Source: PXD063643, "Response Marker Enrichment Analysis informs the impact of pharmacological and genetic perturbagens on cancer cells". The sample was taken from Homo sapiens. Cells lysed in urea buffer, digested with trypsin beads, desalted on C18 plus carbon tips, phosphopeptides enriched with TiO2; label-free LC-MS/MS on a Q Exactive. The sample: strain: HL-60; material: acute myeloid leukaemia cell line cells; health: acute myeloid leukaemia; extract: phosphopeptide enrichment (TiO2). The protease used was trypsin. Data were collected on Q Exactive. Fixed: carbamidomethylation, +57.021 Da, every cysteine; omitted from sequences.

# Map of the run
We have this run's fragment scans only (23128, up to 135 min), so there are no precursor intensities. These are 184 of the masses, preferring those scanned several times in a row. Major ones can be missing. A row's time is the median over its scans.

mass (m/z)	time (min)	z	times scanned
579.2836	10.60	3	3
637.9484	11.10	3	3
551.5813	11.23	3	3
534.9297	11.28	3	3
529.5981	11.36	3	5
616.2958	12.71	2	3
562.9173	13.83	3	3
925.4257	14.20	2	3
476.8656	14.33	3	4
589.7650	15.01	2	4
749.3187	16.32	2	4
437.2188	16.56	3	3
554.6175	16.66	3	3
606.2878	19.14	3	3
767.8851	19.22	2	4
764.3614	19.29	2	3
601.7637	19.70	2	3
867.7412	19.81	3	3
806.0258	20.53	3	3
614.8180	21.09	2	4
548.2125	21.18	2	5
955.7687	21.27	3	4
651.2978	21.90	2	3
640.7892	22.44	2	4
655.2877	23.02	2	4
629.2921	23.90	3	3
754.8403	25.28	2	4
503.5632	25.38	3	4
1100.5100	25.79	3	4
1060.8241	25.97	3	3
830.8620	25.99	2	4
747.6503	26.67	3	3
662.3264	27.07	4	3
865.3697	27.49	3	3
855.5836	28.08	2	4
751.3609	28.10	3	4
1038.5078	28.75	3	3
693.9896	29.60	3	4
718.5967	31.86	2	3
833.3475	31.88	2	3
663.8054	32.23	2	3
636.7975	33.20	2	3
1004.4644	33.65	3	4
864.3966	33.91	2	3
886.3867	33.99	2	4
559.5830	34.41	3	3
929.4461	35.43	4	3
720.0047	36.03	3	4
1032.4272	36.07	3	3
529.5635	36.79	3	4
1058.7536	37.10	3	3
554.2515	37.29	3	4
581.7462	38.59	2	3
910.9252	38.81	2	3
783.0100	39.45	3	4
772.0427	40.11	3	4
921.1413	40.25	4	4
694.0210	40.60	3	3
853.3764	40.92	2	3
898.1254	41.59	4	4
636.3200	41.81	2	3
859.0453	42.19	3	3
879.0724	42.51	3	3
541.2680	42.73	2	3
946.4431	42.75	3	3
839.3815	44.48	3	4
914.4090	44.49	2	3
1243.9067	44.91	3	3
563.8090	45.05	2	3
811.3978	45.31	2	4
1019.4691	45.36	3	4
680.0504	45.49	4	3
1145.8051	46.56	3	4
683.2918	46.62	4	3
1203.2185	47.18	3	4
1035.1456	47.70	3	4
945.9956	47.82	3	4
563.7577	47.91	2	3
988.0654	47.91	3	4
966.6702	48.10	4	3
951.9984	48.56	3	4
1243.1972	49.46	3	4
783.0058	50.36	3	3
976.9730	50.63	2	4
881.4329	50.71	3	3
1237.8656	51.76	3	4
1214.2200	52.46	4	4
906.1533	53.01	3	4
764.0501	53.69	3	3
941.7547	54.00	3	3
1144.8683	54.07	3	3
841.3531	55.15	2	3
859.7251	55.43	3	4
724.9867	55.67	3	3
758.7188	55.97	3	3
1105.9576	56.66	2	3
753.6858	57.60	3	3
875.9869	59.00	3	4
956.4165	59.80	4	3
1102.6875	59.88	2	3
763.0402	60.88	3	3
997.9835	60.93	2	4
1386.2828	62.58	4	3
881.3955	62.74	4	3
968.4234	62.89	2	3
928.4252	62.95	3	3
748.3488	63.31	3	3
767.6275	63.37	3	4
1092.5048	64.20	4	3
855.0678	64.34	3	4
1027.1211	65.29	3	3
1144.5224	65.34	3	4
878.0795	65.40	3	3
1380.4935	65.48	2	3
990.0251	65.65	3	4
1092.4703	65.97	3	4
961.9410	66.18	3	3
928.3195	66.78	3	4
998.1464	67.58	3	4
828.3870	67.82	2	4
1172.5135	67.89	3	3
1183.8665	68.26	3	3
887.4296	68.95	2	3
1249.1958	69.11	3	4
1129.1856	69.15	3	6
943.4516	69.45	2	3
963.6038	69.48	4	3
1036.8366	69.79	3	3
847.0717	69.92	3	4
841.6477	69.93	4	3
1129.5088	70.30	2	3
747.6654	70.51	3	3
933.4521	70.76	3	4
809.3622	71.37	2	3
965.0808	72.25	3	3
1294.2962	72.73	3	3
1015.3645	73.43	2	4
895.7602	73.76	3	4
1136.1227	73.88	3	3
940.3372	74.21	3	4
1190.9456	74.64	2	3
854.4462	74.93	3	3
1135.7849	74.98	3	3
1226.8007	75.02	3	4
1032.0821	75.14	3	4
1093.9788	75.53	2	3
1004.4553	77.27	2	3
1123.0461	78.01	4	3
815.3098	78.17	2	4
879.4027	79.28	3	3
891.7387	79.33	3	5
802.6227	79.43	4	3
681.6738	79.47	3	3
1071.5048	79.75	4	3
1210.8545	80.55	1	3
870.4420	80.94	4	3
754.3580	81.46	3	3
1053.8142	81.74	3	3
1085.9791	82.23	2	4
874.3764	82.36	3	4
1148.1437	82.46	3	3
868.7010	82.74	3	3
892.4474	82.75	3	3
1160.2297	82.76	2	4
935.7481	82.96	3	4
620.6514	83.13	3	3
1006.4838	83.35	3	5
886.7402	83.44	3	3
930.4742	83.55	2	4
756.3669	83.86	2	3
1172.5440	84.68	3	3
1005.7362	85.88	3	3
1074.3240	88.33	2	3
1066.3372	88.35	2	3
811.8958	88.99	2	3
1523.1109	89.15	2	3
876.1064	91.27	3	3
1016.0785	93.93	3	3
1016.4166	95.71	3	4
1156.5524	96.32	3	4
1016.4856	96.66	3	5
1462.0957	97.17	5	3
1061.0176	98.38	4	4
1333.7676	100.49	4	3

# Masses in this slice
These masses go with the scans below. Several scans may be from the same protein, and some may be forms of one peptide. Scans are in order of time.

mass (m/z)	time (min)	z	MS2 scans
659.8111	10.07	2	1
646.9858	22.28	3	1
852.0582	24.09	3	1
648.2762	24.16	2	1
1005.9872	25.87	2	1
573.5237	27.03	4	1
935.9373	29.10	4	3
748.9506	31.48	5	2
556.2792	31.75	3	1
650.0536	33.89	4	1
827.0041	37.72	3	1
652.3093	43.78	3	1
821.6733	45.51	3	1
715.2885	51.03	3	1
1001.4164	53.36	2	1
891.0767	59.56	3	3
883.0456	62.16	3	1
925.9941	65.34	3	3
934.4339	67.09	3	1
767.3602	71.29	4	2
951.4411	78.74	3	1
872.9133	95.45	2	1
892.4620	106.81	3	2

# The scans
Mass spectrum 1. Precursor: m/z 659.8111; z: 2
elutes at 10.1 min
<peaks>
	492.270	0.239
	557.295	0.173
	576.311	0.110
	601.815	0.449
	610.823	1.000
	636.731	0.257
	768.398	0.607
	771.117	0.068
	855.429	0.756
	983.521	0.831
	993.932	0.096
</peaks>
Fragment matches:
- y5, 557.295
- y7 +PN, 768.398
- y8 +S, 855.429
- y9 +K, 983.521
- y9²⁺, 492.270
- y11²⁺ +PA, 576.311
- parent-H3PO4²⁺, 610.823
Ranked matches:
1. S(+79.97)PAKSPNPSTPR | 90%

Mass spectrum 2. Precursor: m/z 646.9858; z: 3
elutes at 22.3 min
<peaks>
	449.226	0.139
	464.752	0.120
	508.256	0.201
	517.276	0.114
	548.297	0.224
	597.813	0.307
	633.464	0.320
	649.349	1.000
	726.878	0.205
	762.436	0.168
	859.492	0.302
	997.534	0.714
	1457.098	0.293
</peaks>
Fragment matches:
- y5, 548.297
- y6 +T, 649.349
- y7 +I, 762.436
- y8 +P, 859.492
- y9-H3PO4²⁺, 464.752
Ranked matches:
1. LEKPETQSS(+79.97)PITVQSSK | 65%
2. LEKPET(+79.97)QSSPITVQSSK | 15%
3. LEKPETQS(+79.97)SPITVQSSK | 10%

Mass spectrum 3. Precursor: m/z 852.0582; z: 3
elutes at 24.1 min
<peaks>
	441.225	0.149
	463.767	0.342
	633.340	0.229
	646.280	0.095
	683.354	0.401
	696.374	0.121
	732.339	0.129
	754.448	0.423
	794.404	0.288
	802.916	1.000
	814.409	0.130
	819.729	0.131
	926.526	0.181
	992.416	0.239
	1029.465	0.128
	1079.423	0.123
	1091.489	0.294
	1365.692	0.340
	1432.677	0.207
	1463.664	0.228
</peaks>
Fragment matches:
- y8, 926.526
- y8²⁺, 463.767
- y13, 1463.664
- y13²⁺, 732.339
- b9, 992.416
- b10 +V, 1091.489
- y13-H3PO4, 1365.692
- y13-H3PO4²⁺, 683.354
Ranked matches:
1. RSSQPS(+79.97)PTAVPASDS(+79.97)PPTKQEVK | 15%
2. RSS(+79.97)QPSPTAVPASDS(+79.97)PPTKQEVK | 15%
3. RS(+79.97)SQPSPTAVPASDS(+79.97)PPTKQEVK | 15%

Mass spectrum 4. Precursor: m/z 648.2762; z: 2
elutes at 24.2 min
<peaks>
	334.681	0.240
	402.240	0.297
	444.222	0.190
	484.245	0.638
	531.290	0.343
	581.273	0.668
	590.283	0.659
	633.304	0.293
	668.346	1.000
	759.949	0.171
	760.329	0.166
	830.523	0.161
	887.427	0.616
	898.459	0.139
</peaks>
Fragment matches:
- y3 +LNR, 402.240
- y4 +E, 531.290
- y5 +H, 668.346
- y5²⁺, 334.681
- y7 +MV, 898.459
- y8-H3PO4²⁺, 484.245
Ranked matches:
1. ETS(+79.97)MVHELNR | 95%

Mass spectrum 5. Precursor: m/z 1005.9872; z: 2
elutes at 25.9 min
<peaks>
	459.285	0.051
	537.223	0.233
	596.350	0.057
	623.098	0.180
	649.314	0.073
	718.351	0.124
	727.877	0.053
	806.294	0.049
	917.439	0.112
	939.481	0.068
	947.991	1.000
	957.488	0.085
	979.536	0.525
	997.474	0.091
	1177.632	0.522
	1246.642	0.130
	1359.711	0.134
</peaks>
Fragment matches:
- y4, 459.285
- y5 +H, 596.350
- y10, 979.536
- y12 +PT, 1177.632
- y13-H3PO4, 1246.642
- y14-H3PO4, 1359.711
- b5-NH3, 537.223
- parent-NH3²⁺, 997.474
Ranked matches:
1. QPAQELS(+79.97)PTPGGTAHQALK | 90%

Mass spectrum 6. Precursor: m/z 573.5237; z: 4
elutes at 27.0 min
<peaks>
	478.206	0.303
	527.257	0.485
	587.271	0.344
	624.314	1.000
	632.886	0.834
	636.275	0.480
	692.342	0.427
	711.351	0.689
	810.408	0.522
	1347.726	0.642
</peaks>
Fragment matches:
- y4, 527.257
- y5 +P, 624.314
- y6 +S, 711.351
- y7 +V, 810.408
- b10²⁺, 636.275
- b10-H3PO4²⁺, 587.271
- b12-H3PO4²⁺, 692.342
- int(PHQD), 478.206
Ranked matches:
1. KSES(+79.97)PFRETEPLVSPHQDK | 65%
2. KS(+79.97)ESPFRETEPLVSPHQDK | 15%
3. KSESPFRET(+79.97)EPLVSPHQDK | 5%

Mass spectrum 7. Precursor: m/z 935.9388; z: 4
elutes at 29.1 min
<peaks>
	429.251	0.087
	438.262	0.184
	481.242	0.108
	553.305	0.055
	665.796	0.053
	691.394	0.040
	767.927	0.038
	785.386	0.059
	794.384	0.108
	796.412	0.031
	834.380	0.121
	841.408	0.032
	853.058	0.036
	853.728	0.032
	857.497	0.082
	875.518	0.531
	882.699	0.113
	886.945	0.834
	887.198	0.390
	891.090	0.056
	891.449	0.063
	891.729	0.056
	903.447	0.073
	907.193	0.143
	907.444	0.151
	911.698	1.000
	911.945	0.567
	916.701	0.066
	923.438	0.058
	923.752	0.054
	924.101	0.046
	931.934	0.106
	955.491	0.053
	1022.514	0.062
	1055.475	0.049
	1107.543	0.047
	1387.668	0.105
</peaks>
Fragment matches:
- y5, 553.305
- y8 +PPK, 875.518
- y8²⁺, 438.262
- y15²⁺, 767.927
- y21²⁺, 1107.543
- y28³⁺, 1022.514
- y8-H2O, 857.497
- y8-H2O²⁺, 429.251
- b15-H3PO4²⁺, 834.380
Ranked matches:
1. ARPSS(+79.97)PSTSWHRPAS(+79.97)PCPSPGPGHTLPPKPPSPR | 20%
2. ARPS(+79.97)SPSTSWHRPAS(+79.97)PCPSPGPGHTLPPKPPSPR | 5%

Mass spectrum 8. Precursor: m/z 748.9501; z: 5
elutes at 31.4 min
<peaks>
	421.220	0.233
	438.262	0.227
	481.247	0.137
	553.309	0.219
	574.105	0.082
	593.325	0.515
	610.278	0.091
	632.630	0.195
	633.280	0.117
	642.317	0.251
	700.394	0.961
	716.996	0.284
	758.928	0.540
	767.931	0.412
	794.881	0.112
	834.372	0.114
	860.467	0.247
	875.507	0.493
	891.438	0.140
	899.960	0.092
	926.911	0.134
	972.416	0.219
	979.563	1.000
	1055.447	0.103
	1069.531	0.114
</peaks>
Fragment matches:
- y5, 553.309
- y8 +PPK, 875.507
- y8²⁺, 438.262
- y15²⁺, 767.931
- y17²⁺ +PS(+79.97), 899.960
- y15-H2O²⁺, 758.928
- y17-NH3²⁺, 891.438
- b5-H3PO4, 481.247
- b15-H2O²⁺, 834.372
Ranked matches:
1. ARPSS(+79.97)PSTSWHRPASPCPS(+79.97)PGPGHTLPPKPPSPR | 20%
2. ARPSS(+79.97)PSTSWHRPAS(+79.97)PCPSPGPGHTLPPKPPSPR | 5%
3. ARPSSPSTSWHRPAS(+79.97)PCPS(+79.97)PGPGHTLPPKPPSPR | 5%
4. ARPS(+79.97)SPSTSWHRPASPCPS(+79.97)PGPGHTLPPKPPSPR | 5%

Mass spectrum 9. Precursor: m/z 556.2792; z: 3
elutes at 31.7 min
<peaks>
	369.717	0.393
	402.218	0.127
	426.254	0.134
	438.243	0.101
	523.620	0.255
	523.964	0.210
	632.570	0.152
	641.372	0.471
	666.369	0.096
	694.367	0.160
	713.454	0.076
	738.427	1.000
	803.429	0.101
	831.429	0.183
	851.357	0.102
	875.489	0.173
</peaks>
Fragment matches:
- y6, 641.372
- y7 +P, 738.427
- y7²⁺, 369.717
- y8 +H, 875.489
- y8²⁺, 438.243
- b6-H3PO4, 694.367
- b7-H3PO4, 831.429
- parent-H3PO4³⁺, 523.620
Ranked matches:
1. S(+79.97)LFINHHPPGQIAR | 60%

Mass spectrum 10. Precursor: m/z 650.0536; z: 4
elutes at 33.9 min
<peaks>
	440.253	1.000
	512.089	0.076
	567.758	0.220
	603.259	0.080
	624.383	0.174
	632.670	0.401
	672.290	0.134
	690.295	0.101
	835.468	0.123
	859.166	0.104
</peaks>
Fragment matches:
- y4, 440.253
- y6 +AL, 624.383
- y8 +PN, 835.468
- b11-H3PO4²⁺, 567.758
Ranked matches:
1. ASPGHS(+79.97)PHYFAASSPTSPNALPPAR | 25%
2. AS(+79.97)PGHSPHYFAASSPTSPNALPPAR | 25%

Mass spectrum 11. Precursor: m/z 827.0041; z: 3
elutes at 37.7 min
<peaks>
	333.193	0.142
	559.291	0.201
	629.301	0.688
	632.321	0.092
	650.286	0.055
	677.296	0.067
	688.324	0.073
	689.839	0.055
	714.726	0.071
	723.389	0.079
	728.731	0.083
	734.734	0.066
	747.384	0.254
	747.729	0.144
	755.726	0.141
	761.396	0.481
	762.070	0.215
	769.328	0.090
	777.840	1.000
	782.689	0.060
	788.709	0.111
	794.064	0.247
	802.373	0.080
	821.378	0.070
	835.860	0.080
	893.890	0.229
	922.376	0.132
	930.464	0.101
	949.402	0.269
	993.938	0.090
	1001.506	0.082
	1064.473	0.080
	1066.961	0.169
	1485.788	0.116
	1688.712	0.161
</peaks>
Fragment matches:
- y2 +WK, 333.193
- y4 +PE, 559.291
- y5 +E, 688.324
- y6 +N, 802.373
- y7 +K, 930.464
- y8 +A, 1001.506
- y15-H3PO4²⁺, 893.890
- y18-H3PO4²⁺, 1066.961
- b6-NH3, 677.296
Ranked matches:
1. TM(+15.99)FAQVES(+79.97)DDEEAKNEPEWK | 90%

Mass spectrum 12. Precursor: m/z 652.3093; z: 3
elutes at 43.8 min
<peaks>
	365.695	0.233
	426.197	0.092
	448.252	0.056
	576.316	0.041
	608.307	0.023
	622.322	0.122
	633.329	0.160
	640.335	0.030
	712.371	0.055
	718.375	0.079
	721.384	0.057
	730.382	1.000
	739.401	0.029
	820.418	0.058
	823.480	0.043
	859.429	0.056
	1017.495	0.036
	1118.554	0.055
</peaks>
Fragment matches:
- y4, 448.252
- y5 +Q, 576.316
- y6 +G, 633.329
- y7 +P, 730.382
- y7²⁺, 365.695
- y8 +E, 859.429
- y10 +GT, 1017.495
- y11 +T, 1118.554
- y7-H2O, 712.371
- b4-H3PO4, 426.197
- b6-H3PO4, 640.335
- b7-H3PO4, 739.401
Ranked matches:
1. S(+79.97)IQDLTVTGTEPGQVSSR | 85%
2. SIQDLT(+79.97)VTGTEPGQVSSR | 10%

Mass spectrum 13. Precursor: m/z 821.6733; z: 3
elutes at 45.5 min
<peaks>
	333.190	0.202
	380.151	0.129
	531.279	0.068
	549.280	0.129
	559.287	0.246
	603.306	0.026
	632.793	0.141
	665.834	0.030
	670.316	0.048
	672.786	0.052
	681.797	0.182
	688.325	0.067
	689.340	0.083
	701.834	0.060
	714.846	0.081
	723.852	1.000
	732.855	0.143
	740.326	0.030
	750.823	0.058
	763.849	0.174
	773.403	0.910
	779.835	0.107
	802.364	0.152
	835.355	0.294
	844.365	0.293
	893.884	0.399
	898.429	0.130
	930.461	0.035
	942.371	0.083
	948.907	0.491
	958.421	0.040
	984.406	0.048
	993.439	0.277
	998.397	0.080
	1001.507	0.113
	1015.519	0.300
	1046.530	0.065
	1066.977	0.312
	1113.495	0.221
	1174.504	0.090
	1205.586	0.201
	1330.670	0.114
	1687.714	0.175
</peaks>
Relative to scan 11, this peptide measures about 15.99 Da lighter. The peaks in common include that scan's y2, y4, y5, y6, y7 and y8.
Fragment matches:
- y2 +WK, 333.190
- y4 +PE, 559.287
- y5 +E, 688.325
- y6 +N, 802.364
- y7 +K, 930.461
- y8 +A, 1001.507
- y5-H2O, 670.316
- y13-H3PO4²⁺, 779.835
- y14-H3PO4, 1687.714
- y14-H3PO4²⁺, 844.365
- y15-H3PO4²⁺, 893.884
- y16-NH3²⁺, 998.397
- y17-H3PO4²⁺, 993.439
- y18-H3PO4²⁺, 1066.977
Ranked matches:
1. TMFAQVES(+79.97)DDEEAKNEPEWK | 99%

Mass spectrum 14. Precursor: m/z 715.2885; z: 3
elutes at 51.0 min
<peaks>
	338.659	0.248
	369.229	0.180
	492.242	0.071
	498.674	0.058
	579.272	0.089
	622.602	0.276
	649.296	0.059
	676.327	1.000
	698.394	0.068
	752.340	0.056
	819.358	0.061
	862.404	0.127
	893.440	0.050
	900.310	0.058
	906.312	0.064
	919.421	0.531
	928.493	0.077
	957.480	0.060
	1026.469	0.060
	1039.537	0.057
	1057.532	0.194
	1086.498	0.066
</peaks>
Fragment matches:
- y4, 492.242
- y5 +S, 579.272
- y6 +P, 676.327
- y7 +W, 862.404
- y8 +G, 919.421
Ranked matches:
1. EHS(+79.97)PYGPS(+79.97)PLGWPSSETR | 65%
2. EHSPY(+79.97)GPS(+79.97)PLGWPSSETR | 10%
3. EHS(+79.97)PY(+79.97)GPSPLGWPSSETR | 10%

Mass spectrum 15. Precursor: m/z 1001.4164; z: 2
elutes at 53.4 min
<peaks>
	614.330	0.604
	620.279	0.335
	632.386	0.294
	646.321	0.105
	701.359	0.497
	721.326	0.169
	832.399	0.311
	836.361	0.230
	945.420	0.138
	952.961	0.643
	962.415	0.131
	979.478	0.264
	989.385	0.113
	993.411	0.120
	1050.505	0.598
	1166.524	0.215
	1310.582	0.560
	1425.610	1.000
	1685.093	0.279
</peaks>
Fragment matches:
- y5, 614.330
- y6 +S, 701.359
- y7 +M, 832.399
- y8 +F, 979.478
- y9 +A, 1050.505
Ranked matches:
1. APSLEDGS(+79.97)DAFMSPQDVR | 65%
2. APS(+79.97)LEDGSDAFMSPQDVR | 25%

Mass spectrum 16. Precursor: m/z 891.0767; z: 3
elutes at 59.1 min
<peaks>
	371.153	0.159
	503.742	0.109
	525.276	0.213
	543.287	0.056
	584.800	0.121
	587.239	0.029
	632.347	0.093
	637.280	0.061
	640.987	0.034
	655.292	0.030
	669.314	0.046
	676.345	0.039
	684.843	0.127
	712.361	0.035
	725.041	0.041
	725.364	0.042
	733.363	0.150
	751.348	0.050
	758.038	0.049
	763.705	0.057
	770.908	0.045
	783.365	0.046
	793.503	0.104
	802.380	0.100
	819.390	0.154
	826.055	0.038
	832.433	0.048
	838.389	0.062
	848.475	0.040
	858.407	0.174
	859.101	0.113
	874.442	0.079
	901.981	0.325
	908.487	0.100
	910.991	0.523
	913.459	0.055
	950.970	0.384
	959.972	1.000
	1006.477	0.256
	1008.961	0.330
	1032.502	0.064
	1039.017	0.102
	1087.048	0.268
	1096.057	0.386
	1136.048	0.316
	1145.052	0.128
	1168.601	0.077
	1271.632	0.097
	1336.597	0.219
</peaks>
Fragment matches:
- y6, 751.348
- y7 +S, 838.389
- y9 +PA, 1006.477
- y9²⁺, 503.742
- y10²⁺ +S(+79.97), 587.239
- y19²⁺, 1008.961
- b7, 655.292
- y5-H3PO4, 525.276
- y9-H3PO4, 908.487
- y13-H3PO4, 1336.597
- y16-H3PO4²⁺, 819.390
- y19-H3PO4²⁺, 959.972
- y21-H3PO4²⁺, 1039.017
- y23-H3PO4²⁺, 1145.052
- parent-H3PO4³⁺, 858.407
Ranked matches:
1. GLNPDGTPALSTLGGFS(+79.97)PASKPSS(+79.97)PR | 60%
2. GLNPDGTPALSTLGGFS(+79.97)PASKPS(+79.97)SPR | 25%
3. GLNPDGTPALSTLGGFS(+79.97)PAS(+79.97)KPSSPR | 5%

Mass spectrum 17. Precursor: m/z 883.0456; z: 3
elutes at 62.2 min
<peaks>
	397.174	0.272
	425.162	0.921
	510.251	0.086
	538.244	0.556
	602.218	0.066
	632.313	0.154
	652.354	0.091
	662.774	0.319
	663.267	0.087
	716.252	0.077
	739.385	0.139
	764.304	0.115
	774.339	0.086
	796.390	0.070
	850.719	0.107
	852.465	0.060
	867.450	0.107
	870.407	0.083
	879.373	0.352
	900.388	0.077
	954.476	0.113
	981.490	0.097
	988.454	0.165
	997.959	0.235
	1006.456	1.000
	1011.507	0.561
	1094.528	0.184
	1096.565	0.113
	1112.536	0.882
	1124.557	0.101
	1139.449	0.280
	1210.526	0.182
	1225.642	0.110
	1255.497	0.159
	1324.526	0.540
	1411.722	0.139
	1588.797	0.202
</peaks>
Fragment matches:
- y11, 1210.526
- b3 +(+42.01)-MNH, 425.162
- b4 +L, 538.244
- b7 +PED, 879.373
- b9 +ME, 1139.449
- b11 +NA, 1324.526
- b11²⁺, 662.774
- y6-H3PO4, 652.354
- y7-H3PO4, 739.385
- y8-H3PO4, 867.450
- y9-H3PO4, 954.476
- y10-H3PO4, 1011.507
- y11-H3PO4, 1112.536
- y12-H3PO4, 1225.642
- y19-H3PO4²⁺, 1006.456
- a4, 510.251
- int(PEDME), 602.218
Ranked matches:
1. (+42.01)-MNHLPEDMENALTGSQSS(+79.97)HASLR | 50%
2. (+42.01)-MNHLPEDMENALTGSQSSHAS(+79.97)LR | 40%
3. (+42.01)-MNHLPEDMENALTGSQS(+79.97)SHASLR | 10%

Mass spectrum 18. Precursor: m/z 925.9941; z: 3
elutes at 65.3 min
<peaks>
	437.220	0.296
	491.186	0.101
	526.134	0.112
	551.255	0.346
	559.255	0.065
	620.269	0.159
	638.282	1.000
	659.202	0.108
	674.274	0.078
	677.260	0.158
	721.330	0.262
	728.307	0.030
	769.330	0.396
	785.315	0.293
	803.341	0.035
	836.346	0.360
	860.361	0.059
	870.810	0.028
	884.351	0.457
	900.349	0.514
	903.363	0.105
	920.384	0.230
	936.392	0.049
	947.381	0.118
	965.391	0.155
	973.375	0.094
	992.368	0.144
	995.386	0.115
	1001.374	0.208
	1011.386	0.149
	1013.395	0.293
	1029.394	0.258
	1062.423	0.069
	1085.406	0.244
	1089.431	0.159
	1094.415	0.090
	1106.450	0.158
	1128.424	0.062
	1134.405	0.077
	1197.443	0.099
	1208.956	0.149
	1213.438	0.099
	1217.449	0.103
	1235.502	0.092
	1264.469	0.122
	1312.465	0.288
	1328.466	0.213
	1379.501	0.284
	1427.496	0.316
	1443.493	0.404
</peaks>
Fragment matches: -
Ranked matches: unknown

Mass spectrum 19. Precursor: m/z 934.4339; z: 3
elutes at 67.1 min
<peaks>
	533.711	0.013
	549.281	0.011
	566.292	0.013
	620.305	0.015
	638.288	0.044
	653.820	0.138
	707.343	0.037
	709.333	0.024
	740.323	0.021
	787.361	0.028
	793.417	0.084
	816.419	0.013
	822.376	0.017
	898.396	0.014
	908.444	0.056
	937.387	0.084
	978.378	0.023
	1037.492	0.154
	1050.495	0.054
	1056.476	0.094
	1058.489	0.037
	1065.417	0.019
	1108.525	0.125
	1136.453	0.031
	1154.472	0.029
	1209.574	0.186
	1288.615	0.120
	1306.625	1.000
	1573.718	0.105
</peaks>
Fragment matches:
- y4, 566.292
- y6 +NL, 793.417
- y7 +D, 908.444
- y8 +E, 1037.492
- y9 +A, 1108.525
- y10 +T, 1209.574
- y11 +P, 1306.625
- y11²⁺, 653.820
- y11-H2O, 1288.615
Ranked matches:
1. YPS(+79.97)PPM(+15.99)GSVSAPNLPTAEDNLEYVR picked at isotope +1 | 30%
2. YPSPPM(+15.99)GSVS(+79.97)APNLPTAEDNLEYVR picked at isotope +1 | 25%
3. YPSPPMGS(+79.97)VSAP(+15.99)NLPTAEDNLEYVR picked at isotope +1 | 20%
4. YPSPPM(+15.99)GS(+79.97)VSAPNLPTAEDNLEYVR picked at isotope +1 | 15%

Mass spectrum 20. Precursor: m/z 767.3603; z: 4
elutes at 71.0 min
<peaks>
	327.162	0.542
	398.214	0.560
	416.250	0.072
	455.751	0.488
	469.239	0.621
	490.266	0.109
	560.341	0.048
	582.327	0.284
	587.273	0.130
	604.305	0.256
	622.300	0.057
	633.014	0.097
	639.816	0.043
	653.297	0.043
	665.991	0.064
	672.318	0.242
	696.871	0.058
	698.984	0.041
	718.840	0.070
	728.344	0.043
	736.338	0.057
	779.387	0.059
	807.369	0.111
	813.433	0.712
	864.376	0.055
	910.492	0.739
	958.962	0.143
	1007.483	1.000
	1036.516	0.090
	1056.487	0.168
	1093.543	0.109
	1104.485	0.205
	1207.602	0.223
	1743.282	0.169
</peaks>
Fragment matches:
- y8, 813.433
- y9 +P, 910.492
- y9²⁺, 455.751
- y14²⁺, 653.297
- y26²⁺, 1056.487
- b4, 327.162
- b6 +AA, 469.239
- b7 +L, 582.327
- y10-H3PO4²⁺, 490.266
- y11-H3PO4, 1036.516
- y12-H3PO4, 1093.543
- y12-H2O²⁺, 587.273
- y14-H3PO4, 1207.602
- y14-H3PO4²⁺, 604.305
- y15-H3PO4²⁺, 639.816
- y25-H3PO4²⁺, 958.962
- y26-H3PO4²⁺, 1007.483
Ranked matches:
1. (+42.01)-AAAAAALSGAGTPPAGGGAGGGGAGGGGS(+79.97)PPGGWAVAR | 90%

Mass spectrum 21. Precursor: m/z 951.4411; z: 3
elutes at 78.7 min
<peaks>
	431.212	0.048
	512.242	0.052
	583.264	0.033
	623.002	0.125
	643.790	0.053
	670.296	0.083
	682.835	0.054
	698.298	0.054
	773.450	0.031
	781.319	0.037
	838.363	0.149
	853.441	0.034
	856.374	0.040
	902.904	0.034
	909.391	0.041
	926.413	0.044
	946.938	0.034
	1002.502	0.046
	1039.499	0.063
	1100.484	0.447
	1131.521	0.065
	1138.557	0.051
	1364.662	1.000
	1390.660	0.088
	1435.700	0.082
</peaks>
Fragment matches:
- y4, 512.242
- y5 +A, 583.264
- y6 +S, 670.296
- y8 +QQ, 926.413
- y9 +I, 1039.499
- y10 +V, 1138.557
- y12 +PE, 1364.662
- y12²⁺, 682.835
- y13 +A, 1435.700
- b5, 698.298
- b7 +GT, 856.374
- b9 +PF, 1100.484
- b10²⁺ +W, 643.790
- y7-NH3, 781.319
- y8-NH3, 909.391
- b7-H2O, 838.363
- b9-H3PO4, 1002.502
- b12-H3PO4, 1390.660
Ranked matches:
1. RNT(+79.97)FVGTPFWMAPEVIQQSAYDSK | 90%
2. RNTFVGT(+79.97)PFWMAPEVIQQSAYDSK | 5%

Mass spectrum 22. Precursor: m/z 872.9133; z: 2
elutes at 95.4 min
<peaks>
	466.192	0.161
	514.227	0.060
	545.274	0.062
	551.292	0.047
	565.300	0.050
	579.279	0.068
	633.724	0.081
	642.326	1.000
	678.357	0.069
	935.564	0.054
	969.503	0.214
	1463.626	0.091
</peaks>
Fragment matches:
- y4, 545.274
- y5 +P, 642.326
- y8 +VLD, 969.503
- b5-H3PO4, 466.192
- b6-H3PO4, 579.279
- b7-H3PO4, 678.357
Ranked matches:
1. (+42.01)-AGS(+79.97)PELVVLDPPWDK | 90%

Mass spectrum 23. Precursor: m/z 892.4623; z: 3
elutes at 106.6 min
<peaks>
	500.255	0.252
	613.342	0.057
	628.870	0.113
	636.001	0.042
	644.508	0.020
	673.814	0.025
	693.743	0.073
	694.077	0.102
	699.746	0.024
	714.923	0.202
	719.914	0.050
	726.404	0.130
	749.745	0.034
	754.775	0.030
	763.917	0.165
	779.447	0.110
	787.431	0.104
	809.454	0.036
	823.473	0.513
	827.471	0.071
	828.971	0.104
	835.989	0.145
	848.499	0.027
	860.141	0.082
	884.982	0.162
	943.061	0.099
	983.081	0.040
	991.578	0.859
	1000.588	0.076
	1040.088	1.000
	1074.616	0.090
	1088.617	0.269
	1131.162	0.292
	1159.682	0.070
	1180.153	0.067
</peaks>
Fragment matches:
- y6, 500.255
- y7 +L, 613.342
- y9 +PL, 823.473
- y15²⁺, 763.917
- y17²⁺ +LE, 884.982
- y14-H2O²⁺, 726.404
- y15-H3PO4²⁺, 714.923
- y16-H3PO4²⁺, 779.447
- y17-H3PO4²⁺, 835.989
- y19-H3PO4²⁺, 943.061
- y20-H3PO4²⁺, 991.578
- y21-H3PO4²⁺, 1040.088
- y23-H3PO4²⁺, 1180.153
- b8-H3PO4, 809.454
Ranked matches:
1. AFLS(+79.97)PPTLLEGPLRLS(+79.97)PLLPGGGGR | 90%

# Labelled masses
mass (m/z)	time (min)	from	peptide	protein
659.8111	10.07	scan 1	S(+79.97)PAKSPNPSTPR	RSL1D1
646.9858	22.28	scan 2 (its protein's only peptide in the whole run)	LEKPETQSS(+79.97)PITVQSSK (site uncertain)	INTS12 (rests on one peptide)
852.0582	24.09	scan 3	RSSQPS(+79.97)PTAVPASDS(+79.97)PPTKQEVK (only a guess)	MAP7D1, if the peptide is right
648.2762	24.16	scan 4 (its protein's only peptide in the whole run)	ETS(+79.97)MVHELNR	SEC61A1 (rests on one peptide)
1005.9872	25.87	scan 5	QPAQELS(+79.97)PTPGGTAHQALK	CEP131
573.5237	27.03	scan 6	KSES(+79.97)PFRETEPLVSPHQDK (site uncertain)	SETD2
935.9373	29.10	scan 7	ARPSS(+79.97)PSTSWHRPAS(+79.97)PCPSPGPGHTLPPKPPSPR (only a guess)	MAP7D1, if the peptide is right
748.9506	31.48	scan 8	ARPSS(+79.97)PSTSWHRPASPCPS(+79.97)PGPGHTLPPKPPSPR (only a guess)	MAP7D1, if the peptide is right
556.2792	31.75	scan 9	S(+79.97)LFINHHPPGQIAR (uncertain)	CCNY, if the peptide is right
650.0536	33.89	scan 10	ASPGHS(+79.97)PHYFAASSPTSPNALPPAR (only a guess)	NUP210, if the peptide is right
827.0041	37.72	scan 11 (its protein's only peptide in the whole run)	TM(+15.99)FAQVES(+79.97)DDEEAKNEPEWK	WDR70 (rests on one peptide)
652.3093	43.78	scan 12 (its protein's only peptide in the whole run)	S(+79.97)IQDLTVTGTEPGQVSSR (site uncertain)	MAP3K7 (rests on one peptide)
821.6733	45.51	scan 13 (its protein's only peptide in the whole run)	TMFAQVES(+79.97)DDEEAKNEPEWK	WDR70 (rests on one peptide)
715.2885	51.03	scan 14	EHS(+79.97)PYGPS(+79.97)PLGWPSSETR (site uncertain)	MIA2
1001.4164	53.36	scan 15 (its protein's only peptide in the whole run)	APSLEDGS(+79.97)DAFMSPQDVR (site uncertain)	SLC43A1 (rests on one peptide)
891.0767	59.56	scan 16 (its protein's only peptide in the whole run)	GLNPDGTPALSTLGGFS(+79.97)PASKPSS(+79.97)PR (site uncertain)	CCNL1 (rests on one peptide)
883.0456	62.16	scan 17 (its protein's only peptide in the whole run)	(+42.01)-MNHLPEDMENALTGSQSS(+79.97)HASLR (site uncertain)	STARD3NL (rests on one peptide)
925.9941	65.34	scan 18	no label	-
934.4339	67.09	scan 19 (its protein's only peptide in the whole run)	YPS(+79.97)PPM(+15.99)GSVSAPNLPTAEDNLEYVR picked at isotope +1 (site uncertain)	CRKL (rests on one peptide)
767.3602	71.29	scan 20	(+42.01)-AAAAAALSGAGTPPAGGGAGGGGAGGGGS(+79.97)PPGGWAVAR	FOXK2
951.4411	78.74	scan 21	RNT(+79.97)FVGTPFWMAPEVIQQSAYDSK (site uncertain)	STK26
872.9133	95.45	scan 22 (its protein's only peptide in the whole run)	(+42.01)-AGS(+79.97)PELVVLDPPWDK	NSL1 (rests on one peptide)
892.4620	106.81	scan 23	AFLS(+79.97)PPTLLEGPLRLS(+79.97)PLLPGGGGR	MIA2

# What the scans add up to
- Scans 14 and 23: 2 peptides of Melanoma inhibitory activity protein 2 (MIA2, Q96PC5). These scans cover residues 1123-1165 of its 1412 residues.